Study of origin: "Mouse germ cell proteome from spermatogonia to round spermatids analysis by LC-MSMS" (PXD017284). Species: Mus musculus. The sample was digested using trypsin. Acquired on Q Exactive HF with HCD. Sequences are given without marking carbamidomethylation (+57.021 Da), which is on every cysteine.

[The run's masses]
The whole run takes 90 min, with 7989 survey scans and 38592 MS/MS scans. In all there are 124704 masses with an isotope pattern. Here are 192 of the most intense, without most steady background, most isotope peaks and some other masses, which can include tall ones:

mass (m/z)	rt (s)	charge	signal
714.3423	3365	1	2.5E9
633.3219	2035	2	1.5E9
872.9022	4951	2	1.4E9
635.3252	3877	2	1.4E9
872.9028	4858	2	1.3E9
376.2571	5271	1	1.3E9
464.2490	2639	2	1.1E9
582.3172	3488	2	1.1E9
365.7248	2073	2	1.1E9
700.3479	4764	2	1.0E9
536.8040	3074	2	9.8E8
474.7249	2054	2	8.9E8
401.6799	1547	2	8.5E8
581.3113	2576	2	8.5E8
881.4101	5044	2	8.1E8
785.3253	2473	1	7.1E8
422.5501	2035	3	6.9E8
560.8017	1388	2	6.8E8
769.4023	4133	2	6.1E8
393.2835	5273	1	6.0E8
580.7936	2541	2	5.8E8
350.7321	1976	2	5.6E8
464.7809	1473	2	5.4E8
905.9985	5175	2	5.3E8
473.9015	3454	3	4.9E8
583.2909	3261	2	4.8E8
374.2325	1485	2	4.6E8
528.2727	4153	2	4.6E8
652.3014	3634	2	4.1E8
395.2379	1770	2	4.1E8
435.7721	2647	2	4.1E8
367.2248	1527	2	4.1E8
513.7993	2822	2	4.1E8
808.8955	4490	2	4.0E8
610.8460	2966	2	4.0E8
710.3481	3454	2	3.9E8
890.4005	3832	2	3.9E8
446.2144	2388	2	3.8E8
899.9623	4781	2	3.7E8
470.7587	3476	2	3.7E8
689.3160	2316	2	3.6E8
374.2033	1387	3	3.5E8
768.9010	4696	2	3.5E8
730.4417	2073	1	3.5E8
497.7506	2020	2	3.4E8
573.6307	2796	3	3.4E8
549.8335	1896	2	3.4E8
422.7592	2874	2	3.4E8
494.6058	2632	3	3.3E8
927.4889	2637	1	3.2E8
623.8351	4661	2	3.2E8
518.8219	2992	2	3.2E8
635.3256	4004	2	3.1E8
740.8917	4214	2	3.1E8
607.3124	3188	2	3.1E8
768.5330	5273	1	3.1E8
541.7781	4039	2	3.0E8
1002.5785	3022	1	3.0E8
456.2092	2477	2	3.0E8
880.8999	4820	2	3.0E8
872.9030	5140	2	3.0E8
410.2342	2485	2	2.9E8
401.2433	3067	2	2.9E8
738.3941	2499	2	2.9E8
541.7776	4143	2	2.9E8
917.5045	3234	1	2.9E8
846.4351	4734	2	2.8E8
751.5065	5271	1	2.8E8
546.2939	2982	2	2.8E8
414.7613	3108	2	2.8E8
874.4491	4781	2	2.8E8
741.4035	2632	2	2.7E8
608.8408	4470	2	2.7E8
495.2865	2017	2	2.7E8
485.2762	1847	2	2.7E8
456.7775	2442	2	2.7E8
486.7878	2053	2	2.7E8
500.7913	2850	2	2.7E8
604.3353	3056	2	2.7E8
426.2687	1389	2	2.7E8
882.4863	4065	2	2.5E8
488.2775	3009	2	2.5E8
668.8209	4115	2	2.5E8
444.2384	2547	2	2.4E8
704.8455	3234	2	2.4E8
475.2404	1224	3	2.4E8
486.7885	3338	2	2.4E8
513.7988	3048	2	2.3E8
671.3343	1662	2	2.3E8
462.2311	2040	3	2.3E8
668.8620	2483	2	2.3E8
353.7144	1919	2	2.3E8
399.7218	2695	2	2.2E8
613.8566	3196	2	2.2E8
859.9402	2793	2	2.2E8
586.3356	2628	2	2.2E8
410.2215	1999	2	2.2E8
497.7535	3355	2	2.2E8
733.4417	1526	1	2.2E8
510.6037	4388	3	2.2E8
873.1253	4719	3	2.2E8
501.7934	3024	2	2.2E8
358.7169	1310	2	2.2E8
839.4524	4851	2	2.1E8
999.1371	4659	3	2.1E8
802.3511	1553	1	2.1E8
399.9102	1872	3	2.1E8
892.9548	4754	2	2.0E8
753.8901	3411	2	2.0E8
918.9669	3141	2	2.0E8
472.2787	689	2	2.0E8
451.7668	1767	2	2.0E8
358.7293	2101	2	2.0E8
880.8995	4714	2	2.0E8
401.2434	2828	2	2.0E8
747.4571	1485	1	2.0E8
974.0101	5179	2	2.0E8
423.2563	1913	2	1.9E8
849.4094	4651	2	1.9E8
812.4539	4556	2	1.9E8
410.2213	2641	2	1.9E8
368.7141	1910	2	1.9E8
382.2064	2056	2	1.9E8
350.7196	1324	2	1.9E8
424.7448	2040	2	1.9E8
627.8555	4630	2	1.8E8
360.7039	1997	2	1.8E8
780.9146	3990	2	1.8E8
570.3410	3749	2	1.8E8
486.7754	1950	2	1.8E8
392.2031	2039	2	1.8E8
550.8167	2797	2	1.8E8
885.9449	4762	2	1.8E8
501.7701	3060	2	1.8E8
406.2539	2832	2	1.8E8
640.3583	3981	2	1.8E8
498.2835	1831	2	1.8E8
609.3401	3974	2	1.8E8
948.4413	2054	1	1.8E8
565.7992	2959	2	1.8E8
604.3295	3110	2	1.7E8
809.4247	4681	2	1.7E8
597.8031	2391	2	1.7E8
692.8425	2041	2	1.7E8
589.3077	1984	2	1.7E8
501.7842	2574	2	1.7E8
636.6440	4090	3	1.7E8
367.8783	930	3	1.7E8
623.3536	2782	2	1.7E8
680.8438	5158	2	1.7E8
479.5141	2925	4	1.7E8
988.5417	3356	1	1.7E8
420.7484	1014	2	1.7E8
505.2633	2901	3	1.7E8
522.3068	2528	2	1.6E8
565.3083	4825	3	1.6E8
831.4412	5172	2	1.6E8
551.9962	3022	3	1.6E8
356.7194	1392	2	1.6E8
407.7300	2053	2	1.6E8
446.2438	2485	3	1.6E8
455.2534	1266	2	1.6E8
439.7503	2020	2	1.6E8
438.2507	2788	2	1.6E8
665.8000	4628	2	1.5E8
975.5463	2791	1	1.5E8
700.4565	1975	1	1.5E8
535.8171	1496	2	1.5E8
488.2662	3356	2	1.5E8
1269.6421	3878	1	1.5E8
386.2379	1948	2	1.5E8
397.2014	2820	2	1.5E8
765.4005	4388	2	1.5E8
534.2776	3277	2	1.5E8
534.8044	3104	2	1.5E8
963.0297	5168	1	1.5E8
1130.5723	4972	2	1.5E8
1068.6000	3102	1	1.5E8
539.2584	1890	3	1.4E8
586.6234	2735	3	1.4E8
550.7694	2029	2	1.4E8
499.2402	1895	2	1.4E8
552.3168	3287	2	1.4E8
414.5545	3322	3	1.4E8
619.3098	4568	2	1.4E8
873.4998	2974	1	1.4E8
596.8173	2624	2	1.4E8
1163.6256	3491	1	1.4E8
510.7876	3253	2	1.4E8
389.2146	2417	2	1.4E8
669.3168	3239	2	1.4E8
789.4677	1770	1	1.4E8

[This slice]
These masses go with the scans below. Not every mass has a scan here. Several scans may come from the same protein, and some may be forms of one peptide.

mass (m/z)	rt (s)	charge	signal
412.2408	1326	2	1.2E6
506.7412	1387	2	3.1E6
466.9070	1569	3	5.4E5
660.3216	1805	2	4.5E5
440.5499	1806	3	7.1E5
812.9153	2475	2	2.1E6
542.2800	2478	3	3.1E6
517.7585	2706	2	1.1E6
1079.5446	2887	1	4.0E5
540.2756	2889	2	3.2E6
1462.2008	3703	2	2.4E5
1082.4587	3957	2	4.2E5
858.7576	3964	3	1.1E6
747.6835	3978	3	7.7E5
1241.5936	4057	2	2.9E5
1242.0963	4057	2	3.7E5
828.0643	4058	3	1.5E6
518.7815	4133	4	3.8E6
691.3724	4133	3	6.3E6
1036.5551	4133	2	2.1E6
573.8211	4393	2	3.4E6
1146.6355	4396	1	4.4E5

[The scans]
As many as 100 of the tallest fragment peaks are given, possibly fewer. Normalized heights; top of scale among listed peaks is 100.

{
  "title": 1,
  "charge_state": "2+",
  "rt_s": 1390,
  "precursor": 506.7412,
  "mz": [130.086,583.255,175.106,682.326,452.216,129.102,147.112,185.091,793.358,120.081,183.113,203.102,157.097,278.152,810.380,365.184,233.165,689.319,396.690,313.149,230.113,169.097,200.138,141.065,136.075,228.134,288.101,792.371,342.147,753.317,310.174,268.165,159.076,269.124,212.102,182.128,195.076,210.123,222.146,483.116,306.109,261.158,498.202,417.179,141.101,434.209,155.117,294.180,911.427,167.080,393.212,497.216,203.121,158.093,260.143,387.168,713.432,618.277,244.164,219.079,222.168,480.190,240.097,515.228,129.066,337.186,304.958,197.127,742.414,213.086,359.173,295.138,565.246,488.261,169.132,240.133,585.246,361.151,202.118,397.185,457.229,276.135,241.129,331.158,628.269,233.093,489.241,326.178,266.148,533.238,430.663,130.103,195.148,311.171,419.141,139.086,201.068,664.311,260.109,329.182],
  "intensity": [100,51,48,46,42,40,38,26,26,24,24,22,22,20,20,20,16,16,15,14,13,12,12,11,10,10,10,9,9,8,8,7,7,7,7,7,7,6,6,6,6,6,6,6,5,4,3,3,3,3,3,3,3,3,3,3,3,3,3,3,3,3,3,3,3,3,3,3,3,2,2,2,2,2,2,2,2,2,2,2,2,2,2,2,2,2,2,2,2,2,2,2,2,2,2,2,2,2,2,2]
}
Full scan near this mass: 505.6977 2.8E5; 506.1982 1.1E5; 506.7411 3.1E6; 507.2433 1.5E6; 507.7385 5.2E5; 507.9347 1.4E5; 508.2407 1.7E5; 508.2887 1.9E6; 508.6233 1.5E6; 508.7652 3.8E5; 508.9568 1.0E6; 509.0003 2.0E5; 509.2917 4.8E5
Leading candidate: TTQVMSSMK (confident)
Fragment annotation: 130.086 [y1-NH3]; 583.255 [y5]; 175.106 [a2]; 682.326 [y6]; 452.216 [y4]; 129.102 [y1-H2O]; 147.112 [y1]; 185.091 [b2-H2O]; 793.358 [y7-NH3]; 203.102 [b2]; 278.152 [y2]; 810.380 [y7]; 365.184 [y3]; 396.690 [y7-H2O++]; 313.149 [b3-H2O]; 230.113 [int. TQ]; 200.138 [int. QV-CO]; 228.134 [int. QV]; 288.101 [int. MSS-H2O]; 792.371 [y7-H2O]; 212.102 [int. TQ-H2O]; 306.109 [int. MSS]; 434.209 [y4-H2O]; 911.427 [y8]; 260.143 [y2-H2O]; 219.079 [int. MS]; 359.173 [int. QVM]; 565.246 [y5-H2O]; 202.118 [int. TQ-CO]; 397.185 [y7-NH3++]; 331.158 [b3]; 311.171 [int. TQV-H2O]; 201.068 [int. MS-H2O]; 664.311 [y6-H2O]; 329.182 [int. TQV]

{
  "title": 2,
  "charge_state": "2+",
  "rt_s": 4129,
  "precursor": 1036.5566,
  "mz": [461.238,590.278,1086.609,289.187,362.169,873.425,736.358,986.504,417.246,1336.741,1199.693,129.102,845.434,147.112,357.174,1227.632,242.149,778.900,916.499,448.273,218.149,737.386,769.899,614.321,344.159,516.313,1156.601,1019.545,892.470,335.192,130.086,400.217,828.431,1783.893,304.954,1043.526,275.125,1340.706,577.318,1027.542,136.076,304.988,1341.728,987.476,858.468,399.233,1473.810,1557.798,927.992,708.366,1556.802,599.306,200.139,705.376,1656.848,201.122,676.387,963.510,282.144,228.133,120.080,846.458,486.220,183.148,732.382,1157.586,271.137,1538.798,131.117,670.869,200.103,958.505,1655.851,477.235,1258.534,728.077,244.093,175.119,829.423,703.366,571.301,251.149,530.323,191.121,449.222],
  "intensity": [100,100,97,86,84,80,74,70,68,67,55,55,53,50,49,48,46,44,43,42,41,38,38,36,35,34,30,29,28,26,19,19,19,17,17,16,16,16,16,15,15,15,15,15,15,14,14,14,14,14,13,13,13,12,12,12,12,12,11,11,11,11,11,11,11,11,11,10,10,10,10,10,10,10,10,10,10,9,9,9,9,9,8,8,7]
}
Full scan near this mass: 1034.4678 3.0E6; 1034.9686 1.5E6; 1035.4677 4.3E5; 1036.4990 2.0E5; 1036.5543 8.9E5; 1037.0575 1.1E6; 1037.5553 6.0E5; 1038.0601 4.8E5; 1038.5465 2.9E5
Leading candidate: IQDLEHHLGLALSEVQAAK (confident)
Fragment annotation: 1086.609 [y11]; 289.187 [y3]; 873.425 [b7]; 736.358 [b6]; 986.504 [b8]; 417.246 [y4]; 1336.741 [y13]; 1199.693 [y12]; 129.102 [y1-H2O]; 147.112 [y1]; 357.174 [b3]; 1227.632 [b11]; 242.149 [b2]; 778.900 [b14++]; 916.499 [y9]; 218.149 [y2]; 769.899 [b14-H2O++]; 614.321 [b11++]; 516.313 [y5]; 1156.601 [b10]; 892.470 [b16++]; 130.086 [y1-NH3]; 400.217 [y4-NH3]; 828.431 [b15++]; 1783.893 [b16]; 1043.526 [b9]; 275.125 [int. HH]; 1340.706 [b12]; 1027.542 [precursor-H2O++]; 858.468 [y16++]; 399.233 [y4-H2O]; 1473.810 [y14]; 1557.798 [b14 isotope]; 927.992 [b17++]; 708.366 [a6]; 1556.802 [b14]; 599.306 [b5]; 200.139 [y2-H2O]; 705.376 [b13-H2O++]; 1656.848 [b15 isotope]; 201.122 [y2-NH3]; 963.510 [b18++]; 228.133 [int. VQ]; 486.220 [int. QDLE]; 732.382 [y7]; 271.137 [int. QAA]; 1538.798 [b14-H2O]; 670.869 [b12++]; 200.103 [int. QA]; 958.505 [a8]; 1655.851 [b15]; 244.093 [int. QD]; 251.149 [int. HL]

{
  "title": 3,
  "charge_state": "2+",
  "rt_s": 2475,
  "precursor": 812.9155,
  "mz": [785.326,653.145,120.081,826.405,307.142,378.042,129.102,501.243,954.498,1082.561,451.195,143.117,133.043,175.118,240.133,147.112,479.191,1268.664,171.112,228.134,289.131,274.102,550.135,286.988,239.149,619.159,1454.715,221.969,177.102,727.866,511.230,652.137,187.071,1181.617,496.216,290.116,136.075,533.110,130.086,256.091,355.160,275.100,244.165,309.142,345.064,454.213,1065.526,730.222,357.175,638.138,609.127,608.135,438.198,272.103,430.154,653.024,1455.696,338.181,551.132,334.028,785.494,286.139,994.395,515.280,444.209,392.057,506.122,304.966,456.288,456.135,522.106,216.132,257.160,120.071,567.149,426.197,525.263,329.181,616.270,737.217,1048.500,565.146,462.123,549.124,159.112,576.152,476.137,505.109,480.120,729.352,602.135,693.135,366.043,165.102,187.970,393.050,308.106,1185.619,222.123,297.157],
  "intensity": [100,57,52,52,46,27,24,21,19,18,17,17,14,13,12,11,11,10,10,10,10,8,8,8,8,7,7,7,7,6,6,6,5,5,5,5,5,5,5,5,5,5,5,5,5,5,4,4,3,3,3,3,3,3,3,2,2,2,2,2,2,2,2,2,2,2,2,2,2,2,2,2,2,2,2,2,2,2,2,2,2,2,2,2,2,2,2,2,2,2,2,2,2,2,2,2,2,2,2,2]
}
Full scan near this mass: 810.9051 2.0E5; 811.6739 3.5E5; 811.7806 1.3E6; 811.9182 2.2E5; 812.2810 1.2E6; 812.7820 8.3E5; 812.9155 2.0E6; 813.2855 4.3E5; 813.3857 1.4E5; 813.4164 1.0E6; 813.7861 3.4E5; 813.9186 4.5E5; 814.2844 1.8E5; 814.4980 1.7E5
Leading candidate: AVGESVQKPLDYYR (confident)
Fragment annotation: 826.405 [y6]; 501.243 [y3]; 954.498 [y7]; 1082.561 [y8]; 143.117 [a2]; 175.118 [y1]; 1268.664 [y10]; 171.112 [b2]; 228.134 [b3]; 274.102 [int. GES]; 1454.715 [y12]; 727.866 [y12++]; 1181.617 [y9]; 136.075 [imm Y]; 256.091 [int. GES-H2O]; 1065.526 [y8-NH3]; 357.175 [b4]; 338.181 [y2]; 286.139 [int. VGE]; 444.209 [b5]; 426.197 [b5-H2O]; 525.263 [b6-H2O]; 329.181 [a4]; 616.270 [y4]; 729.352 [y5]

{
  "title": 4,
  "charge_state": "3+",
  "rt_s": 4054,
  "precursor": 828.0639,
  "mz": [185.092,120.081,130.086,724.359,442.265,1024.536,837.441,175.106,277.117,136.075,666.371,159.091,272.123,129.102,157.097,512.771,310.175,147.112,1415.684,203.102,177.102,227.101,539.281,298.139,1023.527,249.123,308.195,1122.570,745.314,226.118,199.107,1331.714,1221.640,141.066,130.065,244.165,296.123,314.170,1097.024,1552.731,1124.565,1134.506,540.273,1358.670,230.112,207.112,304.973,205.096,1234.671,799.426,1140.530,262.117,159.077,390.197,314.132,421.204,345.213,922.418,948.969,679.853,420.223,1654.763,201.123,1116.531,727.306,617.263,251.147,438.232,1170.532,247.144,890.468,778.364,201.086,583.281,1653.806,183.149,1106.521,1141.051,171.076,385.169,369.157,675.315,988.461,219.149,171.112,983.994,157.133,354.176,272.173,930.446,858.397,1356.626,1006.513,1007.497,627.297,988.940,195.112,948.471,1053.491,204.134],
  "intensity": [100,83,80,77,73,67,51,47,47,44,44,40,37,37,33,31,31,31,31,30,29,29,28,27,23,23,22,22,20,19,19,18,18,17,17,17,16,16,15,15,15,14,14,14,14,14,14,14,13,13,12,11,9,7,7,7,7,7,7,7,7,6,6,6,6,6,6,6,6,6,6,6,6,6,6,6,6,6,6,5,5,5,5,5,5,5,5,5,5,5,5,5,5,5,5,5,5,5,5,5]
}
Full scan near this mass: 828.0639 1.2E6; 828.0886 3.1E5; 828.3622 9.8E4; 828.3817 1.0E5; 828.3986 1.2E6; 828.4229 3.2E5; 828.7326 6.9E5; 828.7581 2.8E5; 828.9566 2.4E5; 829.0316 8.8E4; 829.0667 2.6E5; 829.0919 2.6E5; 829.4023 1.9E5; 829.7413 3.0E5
Leading candidate: TTSPEALETHGSFTWLGQTQYK (confident)
Fragment annotation: 185.092 [b2-H2O]; 120.081 [imm F]; 130.086 [y1-NH3]; 724.359 [y6]; 837.441 [y7]; 175.106 [a2]; 136.075 [imm Y]; 159.091 [imm W]; 272.123 [b3-H2O]; 129.102 [y1-H2O]; 310.175 [y2]; 147.112 [y1]; 1415.684 [y12]; 203.102 [b2]; 227.101 [int. PE]; 539.281 [y4]; 298.139 [int. PEA]; 1023.527 [y8]; 249.123 [int. FT]; 199.107 [int. PE-CO]; 296.123 [int. SPE-H2O]; 314.170 [int. EAL]; 1097.024 [y19++]; 1552.731 [y13]; 1124.565 [y9]; 1358.670 [y11]; 230.112 [int. QT]; 1140.530 [y20++]; 314.132 [int. SPE]; 421.204 [y3-NH3]; 948.969 [y16++ isotope]; 679.853 [y11++]; 420.223 [y3-H2O]; 438.232 [y3]; 201.086 [int. EA]; 1653.806 [y14]; 1106.521 [b11-H2O]; 385.169 [int. SPEA]; 171.112 [int. LG]; 983.994 [y17++]; 354.176 [y6-NH3++]; 930.446 [b9]; 1006.513 [y8-NH3]; 948.471 [y16++]

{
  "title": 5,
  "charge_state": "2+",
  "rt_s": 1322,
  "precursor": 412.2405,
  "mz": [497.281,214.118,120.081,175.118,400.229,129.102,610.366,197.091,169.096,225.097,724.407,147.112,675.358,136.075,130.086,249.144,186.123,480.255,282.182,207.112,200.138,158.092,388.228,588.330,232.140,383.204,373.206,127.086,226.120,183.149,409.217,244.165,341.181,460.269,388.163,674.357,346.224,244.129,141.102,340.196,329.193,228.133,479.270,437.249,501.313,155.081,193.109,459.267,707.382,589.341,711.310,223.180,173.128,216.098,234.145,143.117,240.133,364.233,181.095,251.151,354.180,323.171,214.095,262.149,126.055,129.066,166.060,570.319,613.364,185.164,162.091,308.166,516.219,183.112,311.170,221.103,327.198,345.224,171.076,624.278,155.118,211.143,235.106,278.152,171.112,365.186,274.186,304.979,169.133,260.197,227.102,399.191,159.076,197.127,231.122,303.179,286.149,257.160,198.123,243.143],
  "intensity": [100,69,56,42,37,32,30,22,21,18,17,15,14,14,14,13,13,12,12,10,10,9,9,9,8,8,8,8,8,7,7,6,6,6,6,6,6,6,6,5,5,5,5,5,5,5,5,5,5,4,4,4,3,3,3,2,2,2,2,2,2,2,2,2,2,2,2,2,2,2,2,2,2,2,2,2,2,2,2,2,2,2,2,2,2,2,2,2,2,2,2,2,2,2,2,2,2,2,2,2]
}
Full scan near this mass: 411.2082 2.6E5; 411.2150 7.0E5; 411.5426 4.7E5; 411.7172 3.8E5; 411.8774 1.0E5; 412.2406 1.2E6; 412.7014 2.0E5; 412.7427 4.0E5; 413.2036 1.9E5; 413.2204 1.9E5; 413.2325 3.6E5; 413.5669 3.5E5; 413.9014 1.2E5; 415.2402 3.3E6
Leading candidate: VNLPPQR (confident)
Fragment annotation: 497.281 [y4]; 214.118 [b2]; 175.118 [y1]; 400.229 [y3]; 610.366 [y5]; 197.091 [b2-NH3]; 724.407 [y6]; 249.144 [y4++]; 186.123 [a2]; 480.255 [y4-NH3]; 200.138 [int. NL-CO]; 158.092 [y1-NH3]; 383.204 [y3-NH3]; 226.120 [int. PQ]; 183.149 [int. LP-CO]; 228.133 [int. NL]; 479.270 [y4-H2O]; 707.382 [y6-NH3]; 323.171 [int. PPQ]; 327.198 [b3]; 211.143 [int. LP]; 303.179 [y2]; 286.149 [y2-NH3]; 198.123 [int. PQ-CO]

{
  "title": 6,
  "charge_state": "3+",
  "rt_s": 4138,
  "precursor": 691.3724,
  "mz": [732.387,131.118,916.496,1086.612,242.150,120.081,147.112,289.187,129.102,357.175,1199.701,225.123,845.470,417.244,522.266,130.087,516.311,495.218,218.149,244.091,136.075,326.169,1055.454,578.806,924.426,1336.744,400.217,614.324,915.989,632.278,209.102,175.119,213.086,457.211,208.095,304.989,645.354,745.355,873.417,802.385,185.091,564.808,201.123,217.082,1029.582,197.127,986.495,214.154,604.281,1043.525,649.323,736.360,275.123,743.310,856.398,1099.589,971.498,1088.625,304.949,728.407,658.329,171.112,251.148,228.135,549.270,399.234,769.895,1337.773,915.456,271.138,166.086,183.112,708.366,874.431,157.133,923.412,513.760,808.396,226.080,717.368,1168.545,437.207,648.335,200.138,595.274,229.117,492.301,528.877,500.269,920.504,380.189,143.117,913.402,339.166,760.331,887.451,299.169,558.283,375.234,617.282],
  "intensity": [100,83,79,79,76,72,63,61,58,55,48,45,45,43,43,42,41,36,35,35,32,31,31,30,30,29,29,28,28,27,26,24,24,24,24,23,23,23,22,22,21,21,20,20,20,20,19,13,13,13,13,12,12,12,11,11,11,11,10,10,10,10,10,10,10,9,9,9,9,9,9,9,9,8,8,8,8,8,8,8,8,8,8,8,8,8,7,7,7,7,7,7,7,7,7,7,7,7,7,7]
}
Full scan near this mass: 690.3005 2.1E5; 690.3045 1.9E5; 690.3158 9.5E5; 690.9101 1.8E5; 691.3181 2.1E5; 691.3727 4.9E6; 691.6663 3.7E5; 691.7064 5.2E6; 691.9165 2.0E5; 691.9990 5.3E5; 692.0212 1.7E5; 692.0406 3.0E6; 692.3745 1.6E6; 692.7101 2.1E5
The same neutral mass as scan 2, at another charge and at about the same time. Shared peaks include scan 2's y3, y4, y5, y7, y9, y11, y12 and y13.
Leading candidate: IQDLEHHLGLALSEVQAAK (confident)
Fragment annotation: 732.387 [y7]; 916.496 [y9]; 1086.612 [y11]; 242.150 [b2]; 147.112 [y1]; 289.187 [y3]; 129.102 [y1-H2O]; 357.175 [b3]; 1199.701 [y12]; 225.123 [b2-NH3]; 845.470 [y8]; 417.244 [y4]; 522.266 [b9++]; 130.087 [y1-NH3]; 516.311 [y5]; 495.218 [int. DLEH]; 218.149 [y2]; 244.091 [int. QD]; 578.806 [b10++]; 1336.744 [y13]; 400.217 [y4-NH3]; 614.324 [b11++]; 915.989 [y17++]; 645.354 [y6]; 873.417 [b7]; 201.123 [y2-NH3]; 217.082 [int. SE]; 1029.582 [y10]; 986.495 [b8]; 214.154 [a2]; 1043.525 [b9]; 736.360 [b6]; 275.123 [int. HH]; 856.398 [b7-NH3]; 971.498 [y18-NH3++]; 728.407 [y14-H2O++]; 171.112 [int. LG]; 251.148 [int. HL]; 228.135 [int. VQ]; 399.234 [y4-H2O]; 769.895 [b14-H2O++]; 271.138 [int. QAA]; 708.366 [a6]; 513.760 [b9-NH3++]; 437.207 [b7++]; 200.138 [y2-H2O]; 229.117 [int. DL]; 380.189 [int. LEH]; 143.117 [int. LG-CO]; 339.166 [b3-H2O]; 299.169 [int. VQA]

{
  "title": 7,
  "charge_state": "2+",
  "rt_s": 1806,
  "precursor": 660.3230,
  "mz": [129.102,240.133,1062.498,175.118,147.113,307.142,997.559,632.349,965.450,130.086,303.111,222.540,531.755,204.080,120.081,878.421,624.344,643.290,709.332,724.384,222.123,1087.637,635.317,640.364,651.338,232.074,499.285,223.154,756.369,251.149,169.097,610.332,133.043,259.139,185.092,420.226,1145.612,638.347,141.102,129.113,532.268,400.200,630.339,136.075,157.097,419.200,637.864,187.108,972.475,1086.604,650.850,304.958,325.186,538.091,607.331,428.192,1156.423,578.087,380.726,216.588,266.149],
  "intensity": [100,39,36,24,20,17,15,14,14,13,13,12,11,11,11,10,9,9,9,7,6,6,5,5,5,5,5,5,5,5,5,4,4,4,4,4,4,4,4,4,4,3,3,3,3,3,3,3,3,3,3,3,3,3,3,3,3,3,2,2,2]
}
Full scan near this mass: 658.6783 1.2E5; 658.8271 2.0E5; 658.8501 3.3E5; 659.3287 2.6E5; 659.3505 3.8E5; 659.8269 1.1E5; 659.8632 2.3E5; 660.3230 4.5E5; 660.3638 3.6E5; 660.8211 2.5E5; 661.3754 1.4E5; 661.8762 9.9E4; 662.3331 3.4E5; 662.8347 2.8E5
Leading candidate: EKPSGWSQICK (confident)
Fragment annotation: 129.102 [y1-H2O]; 240.133 [b2-H2O]; 1062.498 [y9]; 147.113 [y1]; 307.142 [y2]; 965.450 [y8]; 130.086 [y1-NH3]; 531.755 [y9++]; 878.421 [y7]; 635.317 [y5]; 133.043 [imm C(cam)]; 420.226 [y3]; 428.192 [int. PSGW]

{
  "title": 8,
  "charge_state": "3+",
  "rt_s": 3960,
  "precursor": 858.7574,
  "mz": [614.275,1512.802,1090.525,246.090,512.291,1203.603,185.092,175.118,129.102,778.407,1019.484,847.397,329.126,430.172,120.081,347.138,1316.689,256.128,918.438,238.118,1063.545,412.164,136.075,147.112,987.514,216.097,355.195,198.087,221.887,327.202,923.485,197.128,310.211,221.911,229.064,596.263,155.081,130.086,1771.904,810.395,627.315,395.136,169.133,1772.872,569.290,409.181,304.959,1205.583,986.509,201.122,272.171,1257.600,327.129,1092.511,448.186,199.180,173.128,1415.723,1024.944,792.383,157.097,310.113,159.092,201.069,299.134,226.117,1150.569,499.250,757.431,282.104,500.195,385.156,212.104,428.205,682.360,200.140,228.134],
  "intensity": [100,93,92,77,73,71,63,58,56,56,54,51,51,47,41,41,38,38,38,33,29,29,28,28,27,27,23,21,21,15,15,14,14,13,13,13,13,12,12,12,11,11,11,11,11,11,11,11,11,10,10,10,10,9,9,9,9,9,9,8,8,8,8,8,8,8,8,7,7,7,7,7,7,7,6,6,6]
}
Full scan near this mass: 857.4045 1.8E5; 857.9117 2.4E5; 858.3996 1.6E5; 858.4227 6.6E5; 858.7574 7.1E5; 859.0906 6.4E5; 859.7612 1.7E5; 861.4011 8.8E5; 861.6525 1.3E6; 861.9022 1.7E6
Leading candidate: MNTTPGTVGSDPVILATAGYDHTVR via the M+1 peak (confident)
Fragment annotation: 1512.802 [y14]; 1090.525 [y10]; 246.090 [b2]; 512.291 [y4]; 1203.603 [y11]; 175.118 [y1]; 129.102 [int. VG-CO]; 1019.484 [y9]; 847.397 [y7]; 329.126 [b3-H2O]; 430.172 [b4-H2O]; 347.138 [b3]; 1316.689 [y12]; 256.128 [int. TPG]; 918.438 [y8]; 238.118 [int. TPG-H2O]; 1063.545 [y21++]; 136.075 [imm Y]; 216.097 [int. NT]; 355.195 [int. PGTV]; 198.087 [int. NT-H2O]; 197.128 [int. PV]; 310.211 [int. PVI]; 229.064 [b2-NH3]; 155.081 [int. PG]; 1771.904 [y17]; 627.315 [y5]; 169.133 [int. PV-CO]; 986.509 [y19++]; 201.122 [int. TV]; 448.186 [b4]; 173.128 [int. TV-CO]; 157.097 [int. VG]; 499.250 [int. PGTVGS]

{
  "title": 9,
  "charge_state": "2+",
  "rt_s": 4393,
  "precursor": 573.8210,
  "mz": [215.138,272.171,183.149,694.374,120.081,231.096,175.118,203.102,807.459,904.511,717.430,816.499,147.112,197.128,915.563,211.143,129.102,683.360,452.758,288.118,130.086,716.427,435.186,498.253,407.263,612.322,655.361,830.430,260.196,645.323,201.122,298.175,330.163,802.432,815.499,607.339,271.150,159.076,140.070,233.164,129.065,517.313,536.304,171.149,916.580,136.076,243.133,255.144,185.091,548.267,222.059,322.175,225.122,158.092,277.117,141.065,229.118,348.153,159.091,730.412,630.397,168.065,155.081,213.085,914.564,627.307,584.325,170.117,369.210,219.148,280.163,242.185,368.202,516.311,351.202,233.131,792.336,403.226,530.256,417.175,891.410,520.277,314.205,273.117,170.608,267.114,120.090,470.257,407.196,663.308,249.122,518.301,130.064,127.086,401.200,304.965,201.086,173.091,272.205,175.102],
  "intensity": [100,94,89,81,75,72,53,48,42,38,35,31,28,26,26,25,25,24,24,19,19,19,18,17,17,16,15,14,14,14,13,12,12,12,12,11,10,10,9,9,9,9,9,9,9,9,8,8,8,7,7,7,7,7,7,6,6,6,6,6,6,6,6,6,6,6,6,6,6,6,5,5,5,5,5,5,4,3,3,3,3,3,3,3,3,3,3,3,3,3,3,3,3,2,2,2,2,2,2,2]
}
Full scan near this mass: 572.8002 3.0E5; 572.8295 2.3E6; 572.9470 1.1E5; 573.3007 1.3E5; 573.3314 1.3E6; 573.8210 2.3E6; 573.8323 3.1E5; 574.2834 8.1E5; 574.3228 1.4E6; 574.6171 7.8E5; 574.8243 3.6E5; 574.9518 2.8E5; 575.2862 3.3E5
Leading candidate: ELPLSAEFLK (confident)
Fragment annotation: 215.138 [a2]; 694.374 [y6]; 120.081 [imm F]; 807.459 [y7]; 904.511 [y8]; 147.112 [y1]; 129.102 [y1-H2O]; 452.758 [y8++]; 288.118 [int. SAE]; 130.086 [y1-NH3]; 435.186 [int. SAEF]; 498.253 [int. PLSAE]; 407.263 [y3]; 260.196 [y2]; 645.323 [int. PLSAEF]; 298.175 [int. PLS]; 607.339 [y5]; 536.304 [y4]; 243.133 [b2]; 322.175 [b3-H2O]; 225.122 [b2-H2O]; 348.153 [int. AEF]; 369.210 [int. PLSA]; 280.163 [int. PLS-H2O]; 242.185 [y2-H2O]; 518.301 [y4-H2O]; 401.200 [int. LSAE]
Likely co-fragmented peptide: TEVVSLLLDR/2 at m/z 572.83, with 175.118 [y1]; 231.096 [b2]; 330.163 [b3]; 403.226 [y3]; 516.311 [y4]; 716.427 [y6]; 815.499 [y7]; 914.564 [y8]

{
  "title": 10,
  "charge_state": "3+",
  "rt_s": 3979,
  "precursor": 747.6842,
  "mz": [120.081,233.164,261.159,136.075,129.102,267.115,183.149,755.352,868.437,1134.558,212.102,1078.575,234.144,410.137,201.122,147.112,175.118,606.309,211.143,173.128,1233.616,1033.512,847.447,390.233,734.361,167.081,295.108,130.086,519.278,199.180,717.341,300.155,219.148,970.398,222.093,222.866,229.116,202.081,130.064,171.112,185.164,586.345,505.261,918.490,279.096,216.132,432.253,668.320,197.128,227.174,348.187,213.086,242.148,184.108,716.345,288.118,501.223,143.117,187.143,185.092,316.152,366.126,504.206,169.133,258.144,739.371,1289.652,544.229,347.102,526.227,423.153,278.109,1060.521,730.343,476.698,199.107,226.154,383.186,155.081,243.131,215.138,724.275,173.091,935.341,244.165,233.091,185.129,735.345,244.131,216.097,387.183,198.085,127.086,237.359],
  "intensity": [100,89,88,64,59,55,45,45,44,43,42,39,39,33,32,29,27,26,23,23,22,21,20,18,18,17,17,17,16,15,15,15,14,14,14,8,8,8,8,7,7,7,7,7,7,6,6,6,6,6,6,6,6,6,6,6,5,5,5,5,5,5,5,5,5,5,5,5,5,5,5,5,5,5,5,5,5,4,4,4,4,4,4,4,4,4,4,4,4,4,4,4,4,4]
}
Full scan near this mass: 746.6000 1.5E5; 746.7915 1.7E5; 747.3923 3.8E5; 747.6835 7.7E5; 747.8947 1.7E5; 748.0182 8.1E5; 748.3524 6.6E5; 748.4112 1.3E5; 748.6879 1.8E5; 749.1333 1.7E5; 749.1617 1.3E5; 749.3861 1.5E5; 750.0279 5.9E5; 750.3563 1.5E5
Leading candidate: MYDLNSNNPNPIISYDGVSK (confident)
Fragment annotation: 136.075 [imm Y]; 129.102 [y1-H2O]; 267.115 [a2]; 755.352 [y7]; 868.437 [y8]; 1078.575 [y10]; 234.144 [y2]; 410.137 [b3]; 147.112 [y1]; 390.233 [y4]; 295.108 [b2]; 130.086 [y1-NH3]; 505.261 [y5]; 216.132 [y2-H2O]; 668.320 [y6]; 366.126 [int. SYD]; 1289.652 [y12]; 935.341 [b8-NH3]; 244.131 [y5-H2O++]

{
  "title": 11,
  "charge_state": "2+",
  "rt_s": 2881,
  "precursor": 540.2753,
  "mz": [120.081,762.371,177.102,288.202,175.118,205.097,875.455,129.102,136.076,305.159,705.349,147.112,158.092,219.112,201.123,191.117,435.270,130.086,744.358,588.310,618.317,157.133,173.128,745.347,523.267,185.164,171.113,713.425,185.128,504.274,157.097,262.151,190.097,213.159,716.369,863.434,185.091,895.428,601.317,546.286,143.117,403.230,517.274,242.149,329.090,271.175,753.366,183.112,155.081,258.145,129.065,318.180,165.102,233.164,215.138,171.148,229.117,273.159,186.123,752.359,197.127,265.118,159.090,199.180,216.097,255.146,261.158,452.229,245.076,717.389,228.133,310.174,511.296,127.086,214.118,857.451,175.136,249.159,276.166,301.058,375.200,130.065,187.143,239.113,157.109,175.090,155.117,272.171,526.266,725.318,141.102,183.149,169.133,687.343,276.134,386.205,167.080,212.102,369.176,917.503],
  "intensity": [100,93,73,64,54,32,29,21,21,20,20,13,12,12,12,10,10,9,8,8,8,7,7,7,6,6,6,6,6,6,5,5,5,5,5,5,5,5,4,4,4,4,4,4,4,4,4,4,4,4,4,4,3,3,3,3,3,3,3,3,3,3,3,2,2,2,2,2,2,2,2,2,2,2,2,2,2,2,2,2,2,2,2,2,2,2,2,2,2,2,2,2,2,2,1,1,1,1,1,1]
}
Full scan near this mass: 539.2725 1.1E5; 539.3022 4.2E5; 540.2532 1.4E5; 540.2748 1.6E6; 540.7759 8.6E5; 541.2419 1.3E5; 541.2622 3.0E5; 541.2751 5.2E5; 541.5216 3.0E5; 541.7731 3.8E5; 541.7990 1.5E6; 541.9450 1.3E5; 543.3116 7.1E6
Leading candidate: GFLGSNTDLR (confident)
Fragment annotation: 120.081 [imm F]; 762.371 [y7]; 177.102 [a2]; 288.202 [y2]; 175.118 [y1]; 205.097 [b2]; 875.455 [y8]; 705.349 [y6]; 158.092 [y1-NH3]; 201.123 [int. DL-CO]; 744.358 [y7-H2O]; 618.317 [y5]; 745.347 [y7-NH3]; 171.113 [int. LG]; 504.274 [y4]; 143.117 [int. LG-CO]; 403.230 [y3]; 271.175 [y2-NH3]; 258.145 [int. LGS]; 318.180 [b3]; 233.164 [int. FL-CO]; 229.117 [int. DL]; 216.097 [int. NT]; 261.158 [int. FL]; 857.451 [y8-H2O]; 375.200 [b4]; 157.109 [y1-H2O]; 687.343 [y6-H2O]; 386.205 [y3-NH3]

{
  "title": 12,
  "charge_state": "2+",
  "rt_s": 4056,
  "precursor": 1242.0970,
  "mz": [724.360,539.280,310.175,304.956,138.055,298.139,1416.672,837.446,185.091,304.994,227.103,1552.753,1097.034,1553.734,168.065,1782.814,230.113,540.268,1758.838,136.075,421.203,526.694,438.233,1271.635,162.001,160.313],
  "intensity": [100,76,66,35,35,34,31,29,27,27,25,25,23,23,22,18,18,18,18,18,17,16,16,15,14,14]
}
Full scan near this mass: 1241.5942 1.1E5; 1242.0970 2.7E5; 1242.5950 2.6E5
Leading candidate: TTSPEALETHGSFTWLGQTQYK via the M+1 peak (fairly confident)
Fragment annotation: 724.360 [y6]; 539.280 [y4]; 310.175 [y2]; 298.139 [int. PEA]; 837.446 [y7]; 185.091 [b2-H2O]; 227.103 [int. PE]; 1552.753 [y13]; 1097.034 [y19++]; 1782.814 [y15]; 230.113 [int. QT]; 540.268 [int. PEALE]; 1758.838 [b16]; 136.075 [imm Y]; 421.203 [y3-NH3]; 438.233 [y3]; 1271.635 [y10]

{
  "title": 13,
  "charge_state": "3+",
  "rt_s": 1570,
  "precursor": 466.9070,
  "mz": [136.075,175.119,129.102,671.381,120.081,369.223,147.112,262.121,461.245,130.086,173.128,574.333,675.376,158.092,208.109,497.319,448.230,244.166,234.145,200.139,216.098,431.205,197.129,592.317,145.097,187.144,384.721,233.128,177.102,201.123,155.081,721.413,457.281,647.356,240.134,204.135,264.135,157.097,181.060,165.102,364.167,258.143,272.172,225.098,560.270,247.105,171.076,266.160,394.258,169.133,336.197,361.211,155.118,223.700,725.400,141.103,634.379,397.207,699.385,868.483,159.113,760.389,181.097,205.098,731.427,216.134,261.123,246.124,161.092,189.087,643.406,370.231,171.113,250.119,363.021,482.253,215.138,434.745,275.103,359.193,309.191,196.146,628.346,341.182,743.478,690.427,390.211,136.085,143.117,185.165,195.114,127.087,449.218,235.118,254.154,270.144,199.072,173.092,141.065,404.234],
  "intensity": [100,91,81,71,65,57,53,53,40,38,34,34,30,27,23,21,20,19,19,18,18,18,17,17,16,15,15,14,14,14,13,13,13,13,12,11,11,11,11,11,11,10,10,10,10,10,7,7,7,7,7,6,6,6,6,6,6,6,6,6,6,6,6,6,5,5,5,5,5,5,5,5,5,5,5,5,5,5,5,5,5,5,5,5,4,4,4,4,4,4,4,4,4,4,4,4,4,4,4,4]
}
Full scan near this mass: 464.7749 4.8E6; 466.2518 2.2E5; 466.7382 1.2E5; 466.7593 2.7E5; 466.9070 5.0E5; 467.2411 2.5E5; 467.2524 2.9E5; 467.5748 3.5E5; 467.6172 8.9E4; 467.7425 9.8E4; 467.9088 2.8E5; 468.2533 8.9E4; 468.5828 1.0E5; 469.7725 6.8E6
Leading candidate: SQSDIFSHKPPR (confident)
Fragment annotation: 175.119 [y1]; 120.081 [imm F]; 369.223 [y3]; 158.092 [y1-NH3]; 497.319 [y4]; 216.098 [b2]; 592.317 [y10++]; 721.413 [y6]; 272.172 [y2]; 361.211 [y6++]; 634.379 [y5]; 868.483 [y7]; 434.745 [y7++]; 199.072 [b2-NH3]
Likely co-fragmented peptide: GSLTLASQR/2 at m/z 466.76, with 258.143 [b3]; 359.193 [b4]; 390.211 [y3]; 461.245 [y4]; 574.333 [y5]; 675.376 [y6]

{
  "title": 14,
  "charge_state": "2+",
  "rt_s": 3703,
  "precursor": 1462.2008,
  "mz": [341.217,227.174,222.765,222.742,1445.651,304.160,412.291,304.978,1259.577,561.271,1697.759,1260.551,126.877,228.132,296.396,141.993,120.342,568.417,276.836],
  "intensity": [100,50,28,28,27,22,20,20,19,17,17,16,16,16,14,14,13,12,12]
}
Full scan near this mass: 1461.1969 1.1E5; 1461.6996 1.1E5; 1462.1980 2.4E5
Leading candidate: ILNVPMSSQLAANHWNQQQAEQEER via the M+2 peak (fairly confident)
Fragment annotation: 341.217 [b3]; 227.174 [b2]; 1445.651 [y11]; 304.160 [y2]; 1259.577 [y10]; 561.271 [y4]

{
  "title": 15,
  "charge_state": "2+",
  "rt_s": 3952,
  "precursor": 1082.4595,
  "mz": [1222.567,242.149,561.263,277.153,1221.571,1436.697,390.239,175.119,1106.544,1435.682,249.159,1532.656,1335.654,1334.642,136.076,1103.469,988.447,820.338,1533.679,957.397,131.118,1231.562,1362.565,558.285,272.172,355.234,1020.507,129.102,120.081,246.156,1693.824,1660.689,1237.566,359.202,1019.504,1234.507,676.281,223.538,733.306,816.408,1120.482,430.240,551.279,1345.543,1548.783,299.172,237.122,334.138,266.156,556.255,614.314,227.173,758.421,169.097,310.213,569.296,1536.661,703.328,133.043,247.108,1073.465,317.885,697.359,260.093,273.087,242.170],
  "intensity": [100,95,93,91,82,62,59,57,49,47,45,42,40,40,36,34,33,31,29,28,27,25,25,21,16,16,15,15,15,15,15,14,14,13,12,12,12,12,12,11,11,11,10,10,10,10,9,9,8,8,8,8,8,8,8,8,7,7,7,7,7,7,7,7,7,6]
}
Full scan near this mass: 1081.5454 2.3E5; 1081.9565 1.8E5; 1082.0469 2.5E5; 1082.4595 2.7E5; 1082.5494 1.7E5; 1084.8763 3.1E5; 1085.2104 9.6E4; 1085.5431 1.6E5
Leading candidate: YTSCDTGFKDGDLFMSYR via the M+1 peak (fairly confident)
Fragment annotation: 1436.697 [y12 isotope]; 175.119 [y1]; 1435.682 [y12]; 136.076 [imm Y]; 1103.469 [y9]; 988.447 [y8]; 1231.562 [y10]; 120.081 [imm F]; 816.408 [y6]; 237.122 [a2]; 334.138 [b3-H2O]; 556.255 [y4]; 703.328 [y5]; 133.043 [imm C(cam)]; 247.108 [b2-H2O]; 1073.465 [precursor-NH3++]

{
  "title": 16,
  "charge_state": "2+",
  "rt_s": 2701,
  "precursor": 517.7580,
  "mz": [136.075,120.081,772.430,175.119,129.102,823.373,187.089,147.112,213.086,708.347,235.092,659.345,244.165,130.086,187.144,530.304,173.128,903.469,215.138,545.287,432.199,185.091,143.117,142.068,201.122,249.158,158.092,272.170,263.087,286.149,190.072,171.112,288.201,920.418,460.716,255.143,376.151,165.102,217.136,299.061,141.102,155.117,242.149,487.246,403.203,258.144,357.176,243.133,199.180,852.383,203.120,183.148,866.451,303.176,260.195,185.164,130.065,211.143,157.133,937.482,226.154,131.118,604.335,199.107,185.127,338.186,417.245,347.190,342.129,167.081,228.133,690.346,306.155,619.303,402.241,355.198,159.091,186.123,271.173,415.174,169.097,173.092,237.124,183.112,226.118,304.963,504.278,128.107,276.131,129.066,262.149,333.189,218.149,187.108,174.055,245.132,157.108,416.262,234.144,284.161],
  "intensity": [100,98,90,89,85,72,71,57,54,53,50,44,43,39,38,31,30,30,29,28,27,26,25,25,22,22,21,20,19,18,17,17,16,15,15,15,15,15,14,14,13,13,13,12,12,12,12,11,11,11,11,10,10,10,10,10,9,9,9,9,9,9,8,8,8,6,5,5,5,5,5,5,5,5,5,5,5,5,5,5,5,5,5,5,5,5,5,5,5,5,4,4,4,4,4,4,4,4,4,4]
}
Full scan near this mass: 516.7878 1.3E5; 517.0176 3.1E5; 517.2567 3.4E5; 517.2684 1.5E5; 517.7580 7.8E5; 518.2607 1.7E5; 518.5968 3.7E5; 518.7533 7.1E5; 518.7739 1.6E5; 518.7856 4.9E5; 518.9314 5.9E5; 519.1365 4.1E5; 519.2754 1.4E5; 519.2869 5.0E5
Leading candidate: MMLENLQR (confident)
Fragment annotation: 772.430 [y6]; 175.119 [y1]; 235.092 [a2]; 659.345 [y5]; 530.304 [y4]; 903.469 [y7]; 158.092 [y1-NH3]; 263.087 [b2]; 286.149 [y2-NH3]; 357.176 [int. LEN]; 303.176 [y2]; 157.108 [y1-H2O]; 416.262 [y3]

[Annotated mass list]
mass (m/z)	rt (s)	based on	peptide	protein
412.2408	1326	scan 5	VNLPPQR	Pop1
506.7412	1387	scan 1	TTQVMSSMK	Rufy1
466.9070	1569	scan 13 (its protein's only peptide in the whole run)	SQSDIFSHKPPR	Tesk2 (rests on one peptide)
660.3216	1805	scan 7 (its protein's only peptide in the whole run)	EKPSGWSQICK	Ints2 (rests on one peptide)
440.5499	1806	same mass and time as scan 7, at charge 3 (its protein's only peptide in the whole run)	EKPSGWSQICK	Ints2 (rests on one peptide)
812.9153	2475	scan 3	AVGESVQKPLDYYR	Gale
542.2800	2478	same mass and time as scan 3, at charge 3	AVGESVQKPLDYYR	Gale
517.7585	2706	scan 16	MMLENLQR	a variant or close relative of Upf2
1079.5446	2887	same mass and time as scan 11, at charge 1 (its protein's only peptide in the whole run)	GFLGSNTDLR	Uncharacterized protein CXorf38 homolog (Q8C5K5) (rests on one peptide)
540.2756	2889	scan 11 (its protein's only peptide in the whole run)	GFLGSNTDLR	Uncharacterized protein CXorf38 homolog (Q8C5K5) (rests on one peptide)
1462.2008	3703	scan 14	ILNVPMSSQLAANHWNQQQAEQEER via the M+2 peak	Upf2
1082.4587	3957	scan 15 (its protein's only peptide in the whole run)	YTSCDTGFKDGDLFMSYR via the M+1 peak	Nt5c2 (rests on one peptide)
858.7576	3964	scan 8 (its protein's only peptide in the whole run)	MNTTPGTVGSDPVILATAGYDHTVR via the M+1 peak	Mlst8 (rests on one peptide)
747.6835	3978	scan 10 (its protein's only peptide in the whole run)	MYDLNSNNPNPIISYDGVSK	Mlst8 (rests on one peptide)
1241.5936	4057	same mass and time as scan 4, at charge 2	TTSPEALETHGSFTWLGQTQYK	Trappc8
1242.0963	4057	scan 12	TTSPEALETHGSFTWLGQTQYK via the M+1 peak	Trappc8
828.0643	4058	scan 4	TTSPEALETHGSFTWLGQTQYK	Trappc8
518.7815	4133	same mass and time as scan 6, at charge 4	IQDLEHHLGLALSEVQAAK	Rabgap1
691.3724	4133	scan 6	IQDLEHHLGLALSEVQAAK	Rabgap1
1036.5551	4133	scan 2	IQDLEHHLGLALSEVQAAK	Rabgap1
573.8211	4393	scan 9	ELPLSAEFLK	Thada
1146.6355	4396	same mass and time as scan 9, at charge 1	ELPLSAEFLK	Thada

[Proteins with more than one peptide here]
- Scans 8 and 10: 2 peptides of Target of rapamycin complex subunit LST8 (Mlst8, Q9DCJ1). These scans cover residues 1-25 and 67-86 of its 326 residues.
- Scans 14 and 16: 2 peptides of Regulator of nonsense transcripts 2 (Upf2, A2AT37) or of its close relatives.